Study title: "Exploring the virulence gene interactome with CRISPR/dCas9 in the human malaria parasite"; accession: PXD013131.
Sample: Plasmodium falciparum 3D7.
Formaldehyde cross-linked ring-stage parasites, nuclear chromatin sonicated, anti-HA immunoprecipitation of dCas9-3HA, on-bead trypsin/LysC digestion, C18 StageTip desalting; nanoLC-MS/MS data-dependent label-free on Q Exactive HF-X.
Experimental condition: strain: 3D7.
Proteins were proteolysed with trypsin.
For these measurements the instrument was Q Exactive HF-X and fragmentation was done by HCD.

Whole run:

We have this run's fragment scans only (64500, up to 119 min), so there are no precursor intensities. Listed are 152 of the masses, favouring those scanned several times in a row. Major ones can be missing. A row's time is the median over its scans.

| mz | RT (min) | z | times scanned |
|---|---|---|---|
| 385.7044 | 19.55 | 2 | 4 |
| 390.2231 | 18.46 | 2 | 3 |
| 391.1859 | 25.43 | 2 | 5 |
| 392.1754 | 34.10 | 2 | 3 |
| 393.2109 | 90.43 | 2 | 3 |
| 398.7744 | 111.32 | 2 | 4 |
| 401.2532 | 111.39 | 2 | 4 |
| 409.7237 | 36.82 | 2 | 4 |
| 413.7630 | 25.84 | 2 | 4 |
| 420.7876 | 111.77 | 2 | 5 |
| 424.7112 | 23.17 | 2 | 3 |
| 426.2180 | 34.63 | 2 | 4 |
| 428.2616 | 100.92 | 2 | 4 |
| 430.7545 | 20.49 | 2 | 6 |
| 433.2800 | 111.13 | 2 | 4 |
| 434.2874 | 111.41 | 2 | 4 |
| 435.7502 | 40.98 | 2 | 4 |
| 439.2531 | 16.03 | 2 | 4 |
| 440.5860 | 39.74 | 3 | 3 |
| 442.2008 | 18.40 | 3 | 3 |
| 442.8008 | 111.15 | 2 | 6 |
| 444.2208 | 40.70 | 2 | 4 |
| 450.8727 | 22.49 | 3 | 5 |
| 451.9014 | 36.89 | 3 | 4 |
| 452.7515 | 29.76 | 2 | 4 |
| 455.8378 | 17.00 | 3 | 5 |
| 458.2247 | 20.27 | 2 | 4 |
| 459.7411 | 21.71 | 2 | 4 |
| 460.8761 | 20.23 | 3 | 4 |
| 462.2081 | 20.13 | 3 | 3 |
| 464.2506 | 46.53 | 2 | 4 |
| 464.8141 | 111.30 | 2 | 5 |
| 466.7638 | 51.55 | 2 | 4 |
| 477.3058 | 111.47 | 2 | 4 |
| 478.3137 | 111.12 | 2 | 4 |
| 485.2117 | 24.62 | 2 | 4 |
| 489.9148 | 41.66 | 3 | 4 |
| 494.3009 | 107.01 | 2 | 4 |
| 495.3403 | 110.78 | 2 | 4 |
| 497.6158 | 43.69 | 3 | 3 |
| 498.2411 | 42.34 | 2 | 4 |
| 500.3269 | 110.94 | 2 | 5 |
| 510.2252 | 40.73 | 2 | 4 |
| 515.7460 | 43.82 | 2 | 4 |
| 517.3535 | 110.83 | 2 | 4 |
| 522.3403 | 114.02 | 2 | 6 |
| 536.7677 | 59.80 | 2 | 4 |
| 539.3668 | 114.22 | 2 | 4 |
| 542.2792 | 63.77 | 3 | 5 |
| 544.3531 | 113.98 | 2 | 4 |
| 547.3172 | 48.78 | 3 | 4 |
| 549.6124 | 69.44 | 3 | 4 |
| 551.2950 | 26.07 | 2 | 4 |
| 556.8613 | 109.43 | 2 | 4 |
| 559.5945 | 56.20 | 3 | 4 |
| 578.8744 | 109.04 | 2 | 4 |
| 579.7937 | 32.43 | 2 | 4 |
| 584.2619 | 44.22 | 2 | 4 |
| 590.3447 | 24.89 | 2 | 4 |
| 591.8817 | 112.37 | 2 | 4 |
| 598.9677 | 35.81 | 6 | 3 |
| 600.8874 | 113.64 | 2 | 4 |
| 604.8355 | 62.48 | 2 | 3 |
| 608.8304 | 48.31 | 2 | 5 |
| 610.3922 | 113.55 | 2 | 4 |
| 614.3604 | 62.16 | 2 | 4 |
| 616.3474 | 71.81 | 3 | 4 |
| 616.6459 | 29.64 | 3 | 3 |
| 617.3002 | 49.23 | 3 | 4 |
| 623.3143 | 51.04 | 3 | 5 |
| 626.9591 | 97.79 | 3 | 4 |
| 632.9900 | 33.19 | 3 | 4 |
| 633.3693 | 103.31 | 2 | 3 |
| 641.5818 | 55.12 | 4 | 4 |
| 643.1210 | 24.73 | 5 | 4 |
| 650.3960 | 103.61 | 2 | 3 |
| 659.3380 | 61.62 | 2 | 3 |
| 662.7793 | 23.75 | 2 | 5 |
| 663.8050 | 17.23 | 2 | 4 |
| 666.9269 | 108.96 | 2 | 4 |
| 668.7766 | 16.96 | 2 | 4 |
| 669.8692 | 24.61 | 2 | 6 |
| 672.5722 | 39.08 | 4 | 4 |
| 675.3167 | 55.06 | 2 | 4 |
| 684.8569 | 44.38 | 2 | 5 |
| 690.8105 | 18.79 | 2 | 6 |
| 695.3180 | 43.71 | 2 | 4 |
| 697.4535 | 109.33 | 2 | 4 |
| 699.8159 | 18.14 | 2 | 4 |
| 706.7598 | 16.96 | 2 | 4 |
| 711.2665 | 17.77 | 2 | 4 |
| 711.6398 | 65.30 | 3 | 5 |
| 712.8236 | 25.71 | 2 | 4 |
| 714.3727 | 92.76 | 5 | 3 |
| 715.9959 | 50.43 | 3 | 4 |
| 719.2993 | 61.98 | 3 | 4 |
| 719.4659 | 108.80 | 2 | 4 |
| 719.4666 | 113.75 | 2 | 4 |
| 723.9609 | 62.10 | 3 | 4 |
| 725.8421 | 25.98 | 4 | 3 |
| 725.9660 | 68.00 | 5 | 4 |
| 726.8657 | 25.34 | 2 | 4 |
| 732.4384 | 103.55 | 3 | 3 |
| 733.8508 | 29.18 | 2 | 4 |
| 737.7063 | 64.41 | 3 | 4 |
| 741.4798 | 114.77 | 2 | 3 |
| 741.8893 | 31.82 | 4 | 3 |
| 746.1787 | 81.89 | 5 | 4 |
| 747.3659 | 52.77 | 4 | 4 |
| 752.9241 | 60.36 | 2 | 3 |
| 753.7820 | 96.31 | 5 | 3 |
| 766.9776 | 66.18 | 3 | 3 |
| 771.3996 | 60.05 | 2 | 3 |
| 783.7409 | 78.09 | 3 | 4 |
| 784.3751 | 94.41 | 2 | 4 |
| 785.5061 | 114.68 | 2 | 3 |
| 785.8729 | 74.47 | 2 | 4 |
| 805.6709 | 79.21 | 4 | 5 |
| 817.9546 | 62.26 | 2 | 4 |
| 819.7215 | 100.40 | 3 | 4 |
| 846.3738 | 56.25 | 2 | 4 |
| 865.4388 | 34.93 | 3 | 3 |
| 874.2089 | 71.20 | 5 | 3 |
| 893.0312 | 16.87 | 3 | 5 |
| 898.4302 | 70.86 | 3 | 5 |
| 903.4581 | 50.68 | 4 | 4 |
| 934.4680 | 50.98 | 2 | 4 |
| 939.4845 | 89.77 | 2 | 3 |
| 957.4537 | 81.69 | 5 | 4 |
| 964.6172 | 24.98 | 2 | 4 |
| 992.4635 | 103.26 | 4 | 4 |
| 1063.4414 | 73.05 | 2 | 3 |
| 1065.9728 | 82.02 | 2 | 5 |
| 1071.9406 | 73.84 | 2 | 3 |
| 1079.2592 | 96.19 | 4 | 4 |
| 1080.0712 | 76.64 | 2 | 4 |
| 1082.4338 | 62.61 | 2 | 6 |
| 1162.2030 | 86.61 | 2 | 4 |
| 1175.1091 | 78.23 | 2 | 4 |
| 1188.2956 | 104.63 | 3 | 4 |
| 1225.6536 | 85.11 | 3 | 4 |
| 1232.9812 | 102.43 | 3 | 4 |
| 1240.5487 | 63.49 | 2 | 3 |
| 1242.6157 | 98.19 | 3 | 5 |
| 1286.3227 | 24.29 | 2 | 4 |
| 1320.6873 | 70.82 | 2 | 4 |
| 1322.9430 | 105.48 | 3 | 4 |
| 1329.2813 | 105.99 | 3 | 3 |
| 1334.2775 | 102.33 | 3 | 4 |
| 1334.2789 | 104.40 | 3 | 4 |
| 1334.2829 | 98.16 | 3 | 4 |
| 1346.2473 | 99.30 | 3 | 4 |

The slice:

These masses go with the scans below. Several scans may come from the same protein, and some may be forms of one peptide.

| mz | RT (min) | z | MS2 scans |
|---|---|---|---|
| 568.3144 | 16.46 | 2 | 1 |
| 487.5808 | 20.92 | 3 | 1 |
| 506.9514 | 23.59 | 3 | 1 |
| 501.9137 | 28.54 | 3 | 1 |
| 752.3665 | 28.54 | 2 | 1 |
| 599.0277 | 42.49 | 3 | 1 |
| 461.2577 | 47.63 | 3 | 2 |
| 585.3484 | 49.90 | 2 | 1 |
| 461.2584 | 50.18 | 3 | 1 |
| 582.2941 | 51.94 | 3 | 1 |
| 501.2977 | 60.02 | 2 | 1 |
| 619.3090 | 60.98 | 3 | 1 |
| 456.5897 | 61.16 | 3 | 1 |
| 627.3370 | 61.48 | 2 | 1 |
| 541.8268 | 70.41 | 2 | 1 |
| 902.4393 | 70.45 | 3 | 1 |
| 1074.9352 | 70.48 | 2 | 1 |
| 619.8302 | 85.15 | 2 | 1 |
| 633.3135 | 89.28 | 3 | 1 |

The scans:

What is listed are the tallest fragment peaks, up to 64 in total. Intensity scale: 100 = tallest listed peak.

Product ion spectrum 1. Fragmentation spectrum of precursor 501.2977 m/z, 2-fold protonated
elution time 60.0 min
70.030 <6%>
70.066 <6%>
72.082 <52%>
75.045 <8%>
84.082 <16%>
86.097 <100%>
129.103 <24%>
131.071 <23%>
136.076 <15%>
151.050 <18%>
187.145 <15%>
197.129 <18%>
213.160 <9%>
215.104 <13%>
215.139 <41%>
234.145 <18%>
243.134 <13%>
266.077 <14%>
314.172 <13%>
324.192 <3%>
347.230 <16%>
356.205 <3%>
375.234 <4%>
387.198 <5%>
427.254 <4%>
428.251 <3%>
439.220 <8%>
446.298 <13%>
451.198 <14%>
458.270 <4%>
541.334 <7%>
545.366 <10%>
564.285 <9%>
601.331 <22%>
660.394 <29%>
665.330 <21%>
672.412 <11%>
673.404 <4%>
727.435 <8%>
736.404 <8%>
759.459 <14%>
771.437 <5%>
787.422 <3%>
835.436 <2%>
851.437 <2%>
First choice: ELVDVVLSK
Probability correct: 0.99
Source protein: Nucleolar GTP-binding protein 1 (PF3D7_0612900, C6KSX2)
Peak annotations:
ion	m/z
y2	234.145
y3	347.230
y4	446.298
y5	545.366
y6	660.394
y7	759.459
b2	243.134
y1-H2O	129.103
b3-H2O	324.192
b4-H2O	439.220
a2	215.139
internal-LV	213.160
internal-VD	215.104
internal-VDV	314.172
internal-LVDV	427.254
imm V	72.082
imm K-NH3	84.082
imm L/I	86.097

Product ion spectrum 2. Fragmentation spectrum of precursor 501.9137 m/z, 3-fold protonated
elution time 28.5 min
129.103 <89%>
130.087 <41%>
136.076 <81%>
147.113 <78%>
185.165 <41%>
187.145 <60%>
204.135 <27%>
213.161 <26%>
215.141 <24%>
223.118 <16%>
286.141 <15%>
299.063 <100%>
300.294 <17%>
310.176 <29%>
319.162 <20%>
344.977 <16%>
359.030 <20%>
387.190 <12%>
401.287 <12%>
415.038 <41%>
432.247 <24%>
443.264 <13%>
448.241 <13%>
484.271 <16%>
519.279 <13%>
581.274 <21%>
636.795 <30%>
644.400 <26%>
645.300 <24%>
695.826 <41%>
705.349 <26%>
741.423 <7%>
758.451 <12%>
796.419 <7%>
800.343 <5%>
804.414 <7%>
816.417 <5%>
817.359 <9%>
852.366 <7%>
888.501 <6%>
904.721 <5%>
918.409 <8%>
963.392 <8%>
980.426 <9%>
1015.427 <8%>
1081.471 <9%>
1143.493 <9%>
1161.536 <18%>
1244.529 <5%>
First choice: LTQSAMRNEYYK
Probability correct: 0.90
Source protein: Glideosome associated protein with multiple membrane spans 1 (PF3D7_1323700, Q8IE80)
Peak annotations:
ion	m/z
y1	147.113
y2	310.176
y9	1161.536
y9^2	581.274
y10^2	645.300
y11^2	695.826
b2	215.141
y1-H2O	129.103
y1-NH3	130.087
y10-NH3^2	636.795
a2	187.145
imm Y	136.076

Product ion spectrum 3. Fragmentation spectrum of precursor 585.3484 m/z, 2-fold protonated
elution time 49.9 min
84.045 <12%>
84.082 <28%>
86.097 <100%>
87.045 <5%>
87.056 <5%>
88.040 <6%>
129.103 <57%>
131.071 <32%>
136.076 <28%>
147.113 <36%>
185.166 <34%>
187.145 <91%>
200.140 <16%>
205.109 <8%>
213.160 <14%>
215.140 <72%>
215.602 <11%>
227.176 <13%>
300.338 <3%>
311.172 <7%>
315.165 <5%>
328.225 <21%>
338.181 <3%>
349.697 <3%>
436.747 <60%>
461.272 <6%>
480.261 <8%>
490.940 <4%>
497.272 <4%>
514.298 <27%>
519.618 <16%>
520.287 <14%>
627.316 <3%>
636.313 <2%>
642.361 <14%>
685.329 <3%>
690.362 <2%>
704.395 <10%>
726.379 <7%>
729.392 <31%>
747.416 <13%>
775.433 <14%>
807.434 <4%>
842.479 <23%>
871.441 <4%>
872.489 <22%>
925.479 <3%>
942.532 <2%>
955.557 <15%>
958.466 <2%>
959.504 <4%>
First choice: TIILSGAPNVGK
Probability correct: 0.99
Source protein: Nucleolar GTP-binding protein 1 (PF3D7_0612900, C6KSX2)
Peak annotations:
ion	m/z
y1	147.113
y5	514.298
y7	642.361
y8	729.392
y9	842.479
y10	955.557
b2	215.140
b3	328.225
y1-H2O	129.103
y5-NH3	497.272
a2	187.145
internal-II	227.176
internal-PNV	311.172
imm K-NH3	84.082
imm L/I	86.097
imm N	87.056

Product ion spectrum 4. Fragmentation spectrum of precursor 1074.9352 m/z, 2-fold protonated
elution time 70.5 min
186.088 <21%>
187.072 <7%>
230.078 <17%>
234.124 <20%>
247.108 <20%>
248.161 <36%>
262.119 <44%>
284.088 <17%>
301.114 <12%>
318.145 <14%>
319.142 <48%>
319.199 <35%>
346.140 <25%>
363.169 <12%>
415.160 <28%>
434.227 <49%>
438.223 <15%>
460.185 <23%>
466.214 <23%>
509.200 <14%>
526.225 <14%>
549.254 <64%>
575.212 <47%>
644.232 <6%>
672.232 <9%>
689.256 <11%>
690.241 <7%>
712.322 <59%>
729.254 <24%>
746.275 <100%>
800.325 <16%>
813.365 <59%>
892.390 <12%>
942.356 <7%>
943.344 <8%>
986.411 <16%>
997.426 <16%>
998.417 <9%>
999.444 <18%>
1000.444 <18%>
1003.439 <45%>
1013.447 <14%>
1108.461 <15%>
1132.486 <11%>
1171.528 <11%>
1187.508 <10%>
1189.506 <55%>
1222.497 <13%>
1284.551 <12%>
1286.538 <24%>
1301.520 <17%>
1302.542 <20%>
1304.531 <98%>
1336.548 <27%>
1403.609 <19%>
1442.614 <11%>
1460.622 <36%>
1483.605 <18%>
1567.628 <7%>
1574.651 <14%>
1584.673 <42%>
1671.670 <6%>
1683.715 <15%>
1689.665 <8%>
First choice: not identified

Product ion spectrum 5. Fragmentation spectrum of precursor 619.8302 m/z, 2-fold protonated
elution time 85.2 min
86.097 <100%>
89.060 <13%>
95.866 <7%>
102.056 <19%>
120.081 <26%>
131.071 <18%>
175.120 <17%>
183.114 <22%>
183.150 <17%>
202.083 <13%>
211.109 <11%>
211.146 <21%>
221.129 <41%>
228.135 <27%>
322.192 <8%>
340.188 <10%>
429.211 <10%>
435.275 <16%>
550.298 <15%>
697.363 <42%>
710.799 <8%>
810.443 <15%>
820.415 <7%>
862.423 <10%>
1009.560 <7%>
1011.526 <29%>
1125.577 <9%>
First choice: LNSNIFDIFR
Probability correct: 0.99
Source protein: ATP-dependent RNA helicase DDX60, putative (PF3D7_0903400, Q8I3B4)
Peak annotations:
ion	m/z
y1	175.120
y2	322.192
y3	435.275
y4	550.298
y5	697.363
y6	810.443
y8	1011.526
y9	1125.577
b2	228.135
b4	429.211
y5-H2O^2	340.188
b2-NH3	211.109
internal-NS	202.083
imm L/I	86.097
imm F	120.081

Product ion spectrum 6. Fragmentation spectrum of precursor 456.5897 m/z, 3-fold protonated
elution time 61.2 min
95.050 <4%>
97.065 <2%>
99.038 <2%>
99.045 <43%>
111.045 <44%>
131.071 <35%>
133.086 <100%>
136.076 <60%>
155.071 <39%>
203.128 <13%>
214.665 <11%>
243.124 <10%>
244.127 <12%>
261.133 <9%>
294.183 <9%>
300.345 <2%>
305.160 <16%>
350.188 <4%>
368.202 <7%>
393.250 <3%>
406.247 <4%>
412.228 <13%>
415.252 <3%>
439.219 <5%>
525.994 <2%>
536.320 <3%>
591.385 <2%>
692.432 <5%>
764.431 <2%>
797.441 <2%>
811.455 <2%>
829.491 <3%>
First choice: YNFIHTVVVFK with an M+1 precursor
Probability correct: 0.75
Source protein: Serine repeat antigen 7 (PF3D7_0207400, O96163), if the peptide is right
Peak annotations:
ion	m/z
y2	294.183
y3	393.250
y5	591.385
y6	692.432
y7	829.491
y7^2	415.252
y7-H2O^2	406.247
y9-H2O^2	536.320
imm Y	136.076

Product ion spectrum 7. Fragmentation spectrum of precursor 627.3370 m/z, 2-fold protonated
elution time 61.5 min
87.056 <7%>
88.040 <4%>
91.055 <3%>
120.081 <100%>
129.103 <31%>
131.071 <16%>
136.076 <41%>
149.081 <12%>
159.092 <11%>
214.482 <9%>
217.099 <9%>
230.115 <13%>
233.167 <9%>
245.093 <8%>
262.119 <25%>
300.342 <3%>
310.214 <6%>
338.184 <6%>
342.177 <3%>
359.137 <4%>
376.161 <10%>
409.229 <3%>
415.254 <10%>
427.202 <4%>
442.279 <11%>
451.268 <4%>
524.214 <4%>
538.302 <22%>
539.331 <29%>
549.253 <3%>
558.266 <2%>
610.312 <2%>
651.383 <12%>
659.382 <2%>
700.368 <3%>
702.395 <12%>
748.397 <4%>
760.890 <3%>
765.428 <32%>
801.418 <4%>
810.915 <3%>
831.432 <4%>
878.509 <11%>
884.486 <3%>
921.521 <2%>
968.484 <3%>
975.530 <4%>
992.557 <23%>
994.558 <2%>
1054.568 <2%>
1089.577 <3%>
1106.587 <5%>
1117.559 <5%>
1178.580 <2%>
First choice: FNNLNISLYR
Probability correct: 0.99
Source protein: Uncharacterized protein (PF3D7_0210900, O96191)
Peak annotations:
ion	m/z
y2	338.184
y3	451.268
y4	538.302
y5	651.383
y6	765.428
y7	878.509
y8	992.557
y9	1106.587
b2	262.119
b3	376.161
y6-NH3	748.397
y8-NH3	975.530
y9-NH3	1089.577
b2-NH3	245.093
b3-NH3	359.137
internal-NNL	342.177
imm N	87.056
imm F	120.081
imm Y	136.076

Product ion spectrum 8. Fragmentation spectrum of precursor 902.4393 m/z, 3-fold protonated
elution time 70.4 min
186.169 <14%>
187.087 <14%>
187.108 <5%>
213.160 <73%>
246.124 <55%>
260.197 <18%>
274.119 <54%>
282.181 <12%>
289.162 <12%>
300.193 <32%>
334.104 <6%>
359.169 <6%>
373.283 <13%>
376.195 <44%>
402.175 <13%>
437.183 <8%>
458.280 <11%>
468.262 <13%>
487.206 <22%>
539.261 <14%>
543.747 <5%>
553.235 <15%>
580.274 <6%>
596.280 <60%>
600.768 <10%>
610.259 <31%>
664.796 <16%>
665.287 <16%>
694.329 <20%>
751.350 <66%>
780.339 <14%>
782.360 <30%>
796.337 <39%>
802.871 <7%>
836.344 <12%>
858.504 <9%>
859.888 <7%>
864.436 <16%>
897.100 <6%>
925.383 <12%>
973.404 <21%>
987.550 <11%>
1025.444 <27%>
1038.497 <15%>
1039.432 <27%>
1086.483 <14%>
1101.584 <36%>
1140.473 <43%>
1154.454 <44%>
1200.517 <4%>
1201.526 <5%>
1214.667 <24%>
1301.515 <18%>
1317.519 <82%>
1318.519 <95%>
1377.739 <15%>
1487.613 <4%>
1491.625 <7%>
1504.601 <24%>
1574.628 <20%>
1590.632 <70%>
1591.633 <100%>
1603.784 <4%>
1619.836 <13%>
First choice: [Acetyl]-GESDKYNHINQYLNENEEILLK
Probability correct: 0.99
Source protein: 26S proteasome regulatory subunit RPN9, putative (PF3D7_1030500, Q8IJA0)
Peak annotations:
ion	m/z
y2	260.197
y3	373.283
y7	858.504
y8	987.550
y9	1101.584
y10	1214.667
y11	1377.739
y13	1619.836
b7	836.344
b8	973.404
b8^2	487.206
b9	1086.483
b9^2	543.747
b10	1200.517
b10^2	600.768
b11^2	664.796
b13^2	802.871
b14^2	859.888
b10 M+1	1201.526

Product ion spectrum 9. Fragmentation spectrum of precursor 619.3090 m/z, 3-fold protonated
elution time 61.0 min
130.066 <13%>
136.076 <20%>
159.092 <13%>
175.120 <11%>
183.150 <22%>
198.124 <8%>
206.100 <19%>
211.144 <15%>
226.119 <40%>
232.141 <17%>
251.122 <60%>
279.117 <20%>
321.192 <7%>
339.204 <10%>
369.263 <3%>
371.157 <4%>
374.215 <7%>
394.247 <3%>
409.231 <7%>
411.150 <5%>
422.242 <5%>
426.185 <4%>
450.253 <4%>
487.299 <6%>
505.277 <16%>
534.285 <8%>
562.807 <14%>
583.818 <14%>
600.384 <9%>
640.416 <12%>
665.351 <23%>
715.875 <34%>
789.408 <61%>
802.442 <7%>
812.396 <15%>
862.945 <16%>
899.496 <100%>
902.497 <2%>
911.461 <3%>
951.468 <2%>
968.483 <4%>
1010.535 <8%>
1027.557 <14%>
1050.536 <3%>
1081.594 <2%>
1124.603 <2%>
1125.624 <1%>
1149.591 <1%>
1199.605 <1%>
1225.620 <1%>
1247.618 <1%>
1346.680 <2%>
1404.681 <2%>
First choice: MFFTYVVRPGEAPEGR
Probability correct: 0.99
Source protein: Glideosome associated protein with multiple membrane spans 1 (PF3D7_1323700, Q8IE80)
Peak annotations:
ion	m/z
y1	175.120
y2	232.141
y8	812.396
y10^2	534.285
y11^2	583.818
y12^2	665.351
y13^2	715.875
y14^2	789.408
y15^2	862.945
b2	279.117
b3	426.185
y9-NH3	951.468
y10-NH3	1050.536
a2	251.122
imm Y	136.076

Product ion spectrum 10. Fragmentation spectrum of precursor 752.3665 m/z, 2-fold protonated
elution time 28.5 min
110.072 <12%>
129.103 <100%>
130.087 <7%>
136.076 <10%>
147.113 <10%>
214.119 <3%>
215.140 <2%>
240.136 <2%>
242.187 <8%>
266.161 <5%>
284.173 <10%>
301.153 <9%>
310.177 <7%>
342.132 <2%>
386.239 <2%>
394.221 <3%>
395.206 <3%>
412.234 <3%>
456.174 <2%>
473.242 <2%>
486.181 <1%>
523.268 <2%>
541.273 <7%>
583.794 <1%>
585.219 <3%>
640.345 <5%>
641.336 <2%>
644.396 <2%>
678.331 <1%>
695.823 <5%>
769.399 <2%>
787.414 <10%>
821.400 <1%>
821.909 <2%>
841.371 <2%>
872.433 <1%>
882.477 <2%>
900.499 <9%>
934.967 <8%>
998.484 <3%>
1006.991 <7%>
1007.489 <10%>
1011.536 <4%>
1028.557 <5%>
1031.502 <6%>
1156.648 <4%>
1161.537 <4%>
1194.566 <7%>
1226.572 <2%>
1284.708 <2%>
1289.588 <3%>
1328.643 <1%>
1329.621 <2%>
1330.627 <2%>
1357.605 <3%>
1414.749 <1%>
The same neutral mass as scan 2, at another charge and at about the same time. The peaks in common include that scan's b2, y1, y2, y9 and y11^2.
First choice: LTQSAMRNEYYK
Probability correct: 0.99
Source protein: Glideosome associated protein with multiple membrane spans 1 (PF3D7_1323700, Q8IE80)
Peak annotations:
ion	m/z
y1	147.113
y2	310.177
y3	473.242
y6	872.433
y9	1161.537
y10	1289.588
y11^2	695.823
b2	215.140
b9	1031.502
b10	1194.566
b11	1357.605
y1-H2O	129.103
y1-NH3	130.087
imm Y	136.076

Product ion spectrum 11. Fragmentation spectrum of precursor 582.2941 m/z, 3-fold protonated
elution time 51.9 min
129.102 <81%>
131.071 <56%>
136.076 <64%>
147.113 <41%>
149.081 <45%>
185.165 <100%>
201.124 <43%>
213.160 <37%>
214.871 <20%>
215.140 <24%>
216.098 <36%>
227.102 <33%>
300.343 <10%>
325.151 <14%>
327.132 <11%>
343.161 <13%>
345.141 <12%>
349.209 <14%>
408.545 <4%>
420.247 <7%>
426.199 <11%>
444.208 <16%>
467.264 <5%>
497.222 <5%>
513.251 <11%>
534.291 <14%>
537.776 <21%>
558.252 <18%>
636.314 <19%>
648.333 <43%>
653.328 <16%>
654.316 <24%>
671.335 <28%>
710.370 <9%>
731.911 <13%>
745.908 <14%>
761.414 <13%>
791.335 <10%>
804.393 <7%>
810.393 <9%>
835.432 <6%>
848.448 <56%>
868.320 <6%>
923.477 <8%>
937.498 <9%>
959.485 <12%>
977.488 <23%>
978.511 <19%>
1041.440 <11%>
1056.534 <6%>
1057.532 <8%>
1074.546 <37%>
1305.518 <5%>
First choice: NTEVNLPESLNNATTK
Probability correct: 0.99
Source protein: Uncharacterized protein (PF3D7_0210900, O96191)
Peak annotations:
ion	m/z
y1	147.113
y3	349.209
y4	420.247
y5	534.291
y6	648.333
y7	761.414
y8	848.448
y9	977.488
y10	1074.546
y10^2	537.776
b2	216.098
b3	345.141
b4	444.208
b5	558.252
b6	671.335
y1-H2O	129.102
y9-H2O	959.485
y10-H2O	1056.534
b3-H2O	327.132
b4-H2O	426.199
b6-H2O	653.328
b6-NH3	654.316
internal-EVN-H2O	325.151
internal-EVN	343.161
y10-H2O M+1	1057.532

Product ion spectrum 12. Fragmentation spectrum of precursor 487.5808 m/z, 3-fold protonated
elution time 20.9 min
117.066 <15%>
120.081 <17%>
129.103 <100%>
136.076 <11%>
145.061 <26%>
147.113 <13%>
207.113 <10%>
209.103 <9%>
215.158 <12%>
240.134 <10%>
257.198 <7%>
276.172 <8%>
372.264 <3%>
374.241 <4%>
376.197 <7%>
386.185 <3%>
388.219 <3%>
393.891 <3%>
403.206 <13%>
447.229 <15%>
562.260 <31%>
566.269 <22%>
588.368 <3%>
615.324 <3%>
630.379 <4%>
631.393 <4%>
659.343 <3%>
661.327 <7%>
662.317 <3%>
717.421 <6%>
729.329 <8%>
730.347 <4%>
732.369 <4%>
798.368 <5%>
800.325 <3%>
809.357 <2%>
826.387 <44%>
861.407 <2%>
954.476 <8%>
First choice: SGSFKKPYYNNR
Probability correct: 0.99
Source protein: Uncharacterized protein (PF3D7_0210900, O96191)
Peak annotations:
ion	m/z
y3	403.206
y4	566.269
y5	729.329
y6	826.387
y7	954.476
y9^2	615.324
b2	145.061
y3-NH3	386.185
y6-NH3	809.357
a2	117.066
imm F	120.081
imm Y	136.076

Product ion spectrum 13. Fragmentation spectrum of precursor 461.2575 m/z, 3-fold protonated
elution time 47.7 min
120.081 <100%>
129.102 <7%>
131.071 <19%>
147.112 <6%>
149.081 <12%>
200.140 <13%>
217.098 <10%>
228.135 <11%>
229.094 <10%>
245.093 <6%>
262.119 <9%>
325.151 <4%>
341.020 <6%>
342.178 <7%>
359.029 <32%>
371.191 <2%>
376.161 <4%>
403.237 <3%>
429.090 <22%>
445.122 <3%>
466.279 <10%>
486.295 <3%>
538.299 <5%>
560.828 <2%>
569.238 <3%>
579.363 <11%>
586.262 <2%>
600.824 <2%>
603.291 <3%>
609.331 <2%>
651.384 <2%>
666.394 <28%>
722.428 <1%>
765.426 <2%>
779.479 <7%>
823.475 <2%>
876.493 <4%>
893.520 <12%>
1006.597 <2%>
Against scan 7, this peptide measures about 128.09 Da heavier. Shared peaks include scan 7's b2 and b3. Moved by the same mass: scan 7's y2 to 466.279 (y3 here), y3 to 579.363 (y4 here), y4 to 666.394 (y5 here), y5 to 779.479 (y6 here), y6 to 893.520 (y7 here).
First choice: FNNLNISLYRK
Probability correct: 0.99
Source protein: Uncharacterized protein (PF3D7_0210900, O96191)
Peak annotations:
ion	m/z
y1	147.112
y3	466.279
y4	579.363
y5	666.394
y6	779.479
y7	893.520
y8	1006.597
y9^2	560.828
b2	262.119
b3	376.161
b5	603.291
y1-H2O	129.102
y7-NH3	876.493
b2-NH3	245.093
b5-NH3	586.262
b10-H2O^2	609.331
internal-NL-CO	200.140
internal-NL	228.135
internal-NN	229.094
internal-NNL	342.178
imm F	120.081

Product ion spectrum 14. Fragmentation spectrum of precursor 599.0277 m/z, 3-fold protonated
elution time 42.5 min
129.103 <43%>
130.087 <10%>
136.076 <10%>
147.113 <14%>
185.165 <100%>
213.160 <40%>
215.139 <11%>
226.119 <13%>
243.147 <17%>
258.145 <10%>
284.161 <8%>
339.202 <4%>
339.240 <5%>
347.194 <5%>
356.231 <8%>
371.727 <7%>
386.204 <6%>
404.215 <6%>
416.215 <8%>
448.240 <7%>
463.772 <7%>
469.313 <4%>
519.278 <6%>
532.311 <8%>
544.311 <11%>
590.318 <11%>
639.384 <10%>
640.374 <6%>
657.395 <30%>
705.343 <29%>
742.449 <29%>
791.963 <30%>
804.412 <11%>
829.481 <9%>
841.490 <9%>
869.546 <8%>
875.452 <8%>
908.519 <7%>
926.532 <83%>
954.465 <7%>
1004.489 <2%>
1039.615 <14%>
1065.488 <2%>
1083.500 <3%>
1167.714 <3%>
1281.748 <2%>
First choice: IVTSLNKIPSPLKEQK
Probability correct: 0.99
Source protein: Uncharacterized protein (PF3D7_0210900, O96191)
Peak annotations:
ion	m/z
y1	147.113
y3	404.215
y4	532.311
y6	742.449
y6^2	371.727
y7	829.481
y8	926.532
y8^2	463.772
y9	1039.615
y10	1167.714
y11	1281.748
y14^2	791.963
y15^2	841.490
b2	213.160
b8	869.546
y1-H2O	129.103
y1-NH3	130.087
y2-NH3	258.145
y3-H2O	386.204
y8-H2O	908.519
a2	185.165
internal-NK	243.147
internal-KIP	339.240
internal-LNK	356.231
internal-TSLN	416.215
internal-LNKI	469.313

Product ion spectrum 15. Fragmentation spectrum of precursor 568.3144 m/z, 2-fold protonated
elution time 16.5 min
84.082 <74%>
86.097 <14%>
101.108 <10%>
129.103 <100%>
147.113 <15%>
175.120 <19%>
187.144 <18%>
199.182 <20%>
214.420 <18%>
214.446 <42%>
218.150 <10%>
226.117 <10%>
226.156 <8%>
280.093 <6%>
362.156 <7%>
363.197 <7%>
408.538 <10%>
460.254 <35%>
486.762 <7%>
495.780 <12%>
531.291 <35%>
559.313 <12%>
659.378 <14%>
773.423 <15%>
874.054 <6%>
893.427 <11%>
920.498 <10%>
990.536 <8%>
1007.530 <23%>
First choice: KSFNKAPTSR
Probability correct: 0.99
Source protein: Uncharacterized protein (PF3D7_0210900, O96191)
Peak annotations:
ion	m/z
y1	175.120
y4	460.254
y5	531.291
y6	659.378
y8	920.498
y9	1007.530
b3	363.197
b7	773.423
a1	101.108
precursor-H2O^2	559.313
imm K-NH3	84.082

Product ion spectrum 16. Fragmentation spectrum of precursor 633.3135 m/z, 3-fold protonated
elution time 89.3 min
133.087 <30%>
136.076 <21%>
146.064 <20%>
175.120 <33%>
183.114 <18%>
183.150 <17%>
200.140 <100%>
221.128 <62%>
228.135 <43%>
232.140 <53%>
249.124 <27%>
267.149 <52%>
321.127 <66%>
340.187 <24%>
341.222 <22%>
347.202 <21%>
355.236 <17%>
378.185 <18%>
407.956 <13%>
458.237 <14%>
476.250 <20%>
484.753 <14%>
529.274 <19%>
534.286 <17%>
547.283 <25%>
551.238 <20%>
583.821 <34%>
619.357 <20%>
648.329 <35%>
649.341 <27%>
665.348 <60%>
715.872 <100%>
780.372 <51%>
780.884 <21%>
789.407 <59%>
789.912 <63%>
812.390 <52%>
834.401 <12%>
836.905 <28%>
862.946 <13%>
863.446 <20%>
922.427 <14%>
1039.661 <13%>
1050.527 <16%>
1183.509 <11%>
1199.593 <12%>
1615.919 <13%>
Compared with scan 9, the neutral mass is about 42.01 Da heavier. Recurring here: that scan's y2, y8, y10^2, y11^2, y12^2, y13^2, y14^2 and y15^2. Moved by the same mass: scan 9's b2 to 321.127.
First choice: [Acetyl]-MFFTYVVRPGEAPEGR
Probability correct: 0.99
Source protein: Glideosome associated protein with multiple membrane spans 1 (PF3D7_1323700, Q8IE80)
Peak annotations:
ion	m/z
y1	175.120
y2	232.140
y4	458.237
y5	529.274
y8	812.390
y9^2	484.753
y10^2	534.286
y11^2	583.821
y12^2	665.348
y13^2	715.872
y14^2	789.407
y15^2	862.946
b2	321.127
y10-NH3	1050.527
y14-NH3^2	780.884
b4-H2O	551.238
a1	146.064
internal-FT-CO	221.128
internal-FT	249.124
imm Y	136.076
y14^2 M+1	789.912
y15^2 M+1	863.446

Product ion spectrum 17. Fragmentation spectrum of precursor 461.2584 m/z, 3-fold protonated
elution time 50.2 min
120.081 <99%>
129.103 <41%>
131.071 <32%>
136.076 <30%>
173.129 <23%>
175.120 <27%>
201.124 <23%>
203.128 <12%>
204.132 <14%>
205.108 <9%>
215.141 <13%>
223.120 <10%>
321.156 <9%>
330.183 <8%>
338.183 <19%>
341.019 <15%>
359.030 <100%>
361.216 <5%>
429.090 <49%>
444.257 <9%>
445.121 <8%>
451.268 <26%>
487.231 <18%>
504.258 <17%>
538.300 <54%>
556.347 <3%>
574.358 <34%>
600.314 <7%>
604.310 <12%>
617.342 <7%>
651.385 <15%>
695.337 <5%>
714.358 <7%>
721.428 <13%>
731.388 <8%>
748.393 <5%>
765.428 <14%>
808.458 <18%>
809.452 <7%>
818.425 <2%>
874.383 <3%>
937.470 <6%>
Compared with scan 7, the neutral mass is about 128.09 Da heavier. The peaks in common include that scan's y2, y3, y4, y5 and y6. Moved by the same mass: scan 7's b3 to 504.258 (b4 here).
First choice: KFNNLNISLYR
Probability correct: 0.99
Source protein: Uncharacterized protein (PF3D7_0210900, O96191)
Peak annotations:
ion	m/z
y1	175.120
y2	338.183
y3	451.268
y4	538.300
y5	651.385
y6	765.428
b4	504.258
b5	617.342
b6	731.388
y2-NH3	321.156
b4-NH3	487.231
b5-NH3	600.314
b6-NH3	714.358
internal-IS-CO	173.129
internal-IS	201.124
imm F	120.081
imm Y	136.076

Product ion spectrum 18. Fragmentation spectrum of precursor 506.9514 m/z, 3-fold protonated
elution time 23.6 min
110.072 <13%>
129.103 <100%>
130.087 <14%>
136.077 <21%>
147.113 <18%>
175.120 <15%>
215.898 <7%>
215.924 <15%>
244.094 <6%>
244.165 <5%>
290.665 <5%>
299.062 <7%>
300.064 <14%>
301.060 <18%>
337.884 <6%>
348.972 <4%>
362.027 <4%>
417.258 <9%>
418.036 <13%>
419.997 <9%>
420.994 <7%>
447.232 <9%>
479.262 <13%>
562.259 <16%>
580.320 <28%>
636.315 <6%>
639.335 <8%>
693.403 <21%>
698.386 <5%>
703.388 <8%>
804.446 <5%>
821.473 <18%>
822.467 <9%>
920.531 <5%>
First choice: LKDQNVQIYNKR
Probability correct: 0.99
Source protein: Nucleolar GTP-binding protein 1 (PF3D7_0612900, C6KSX2)
Peak annotations:
ion	m/z
y1	175.120
y3	417.258
y4	580.320
y4^2	290.665
y5	693.403
y6	821.473
y7	920.531
y10^2	639.335
y11^2	703.388
b6	698.386
y6-NH3	804.446
imm Y	136.077

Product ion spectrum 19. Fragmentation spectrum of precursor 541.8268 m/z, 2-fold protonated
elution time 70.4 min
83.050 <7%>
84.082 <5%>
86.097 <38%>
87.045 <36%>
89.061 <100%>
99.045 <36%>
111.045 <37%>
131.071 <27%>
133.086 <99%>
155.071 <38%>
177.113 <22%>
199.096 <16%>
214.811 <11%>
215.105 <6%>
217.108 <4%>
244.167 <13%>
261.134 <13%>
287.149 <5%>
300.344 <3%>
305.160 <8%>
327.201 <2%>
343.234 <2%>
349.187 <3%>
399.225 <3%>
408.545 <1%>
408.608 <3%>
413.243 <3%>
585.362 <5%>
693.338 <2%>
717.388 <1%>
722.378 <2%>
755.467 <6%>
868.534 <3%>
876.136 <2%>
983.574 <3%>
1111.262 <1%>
First choice: VDLGIIEVPK
Probability correct: 0.90
Source protein: Serine repeat antigen 7 (PF3D7_0207400, O96163)
Peak annotations:
ion	m/z
y2	244.167
y3	343.234
y5	585.362
y7	755.467
y8	868.534
y9	983.574
b2	215.105
imm K-NH3	84.082
imm L/I	86.097

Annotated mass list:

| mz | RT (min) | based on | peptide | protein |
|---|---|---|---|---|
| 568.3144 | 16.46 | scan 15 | KSFNKAPTSR | Uncharacterized protein (O96191) |
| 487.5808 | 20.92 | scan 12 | SGSFKKPYYNNR | Uncharacterized protein (O96191) |
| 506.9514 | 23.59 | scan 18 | LKDQNVQIYNKR | Nucleolar GTP-binding protein 1 (C6KSX2) |
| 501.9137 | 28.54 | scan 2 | LTQSAMRNEYYK | Glideosome associated protein with multiple membrane spans 1 (Q8IE80) |
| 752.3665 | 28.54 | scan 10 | LTQSAMRNEYYK | Glideosome associated protein with multiple membrane spans 1 (Q8IE80) |
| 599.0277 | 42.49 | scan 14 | IVTSLNKIPSPLKEQK | Uncharacterized protein (O96191) |
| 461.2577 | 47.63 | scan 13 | FNNLNISLYRK | Uncharacterized protein (O96191) |
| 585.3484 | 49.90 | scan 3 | TIILSGAPNVGK | Nucleolar GTP-binding protein 1 (C6KSX2) |
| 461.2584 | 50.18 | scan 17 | KFNNLNISLYR | Uncharacterized protein (O96191) |
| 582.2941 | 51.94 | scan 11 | NTEVNLPESLNNATTK | Uncharacterized protein (O96191) |
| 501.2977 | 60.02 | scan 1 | ELVDVVLSK | Nucleolar GTP-binding protein 1 (C6KSX2) |
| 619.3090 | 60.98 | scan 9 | MFFTYVVRPGEAPEGR | Glideosome associated protein with multiple membrane spans 1 (Q8IE80) |
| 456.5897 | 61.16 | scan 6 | YNFIHTVVVFK with an M+1 precursor (uncertain) | Serine repeat antigen 7 (O96163), if the peptide is right |
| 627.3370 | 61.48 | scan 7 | FNNLNISLYR | Uncharacterized protein (O96191) |
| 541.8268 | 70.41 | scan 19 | VDLGIIEVPK | Serine repeat antigen 7 (O96163) |
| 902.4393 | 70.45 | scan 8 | [Acetyl]-GESDKYNHINQYLNENEEILLK | 26S proteasome regulatory subunit RPN9, putative (Q8IJA0) |
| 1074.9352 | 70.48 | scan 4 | unknown | - |
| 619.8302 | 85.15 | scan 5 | LNSNIFDIFR | ATP-dependent RNA helicase DDX60, putative (Q8I3B4) |
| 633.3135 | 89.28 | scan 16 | [Acetyl]-MFFTYVVRPGEAPEGR | Glideosome associated protein with multiple membrane spans 1 (Q8IE80) |

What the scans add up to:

- Scans 1, 3 and 18: 3 peptides of Nucleolar GTP-binding protein 1 (PF3D7_0612900, C6KSX2). These scans cover residues 20-28, 173-184 and 551-562 of its 686 residues.
- Scans 2, 9, 10 and 16: 2 peptides of Glideosome associated protein with multiple membrane spans 1 (PF3D7_1323700, Q8IE80). These scans cover residues 1-16 and 258-269 of its 303 residues.
- Scans 7, 11, 12, 13, 14, 15 and 17: 7 peptides of Uncharacterized protein (PF3D7_0210900, O96191). These scans cover residues 73-84, 151-160, 179-190 and 251-282 of its 284 residues.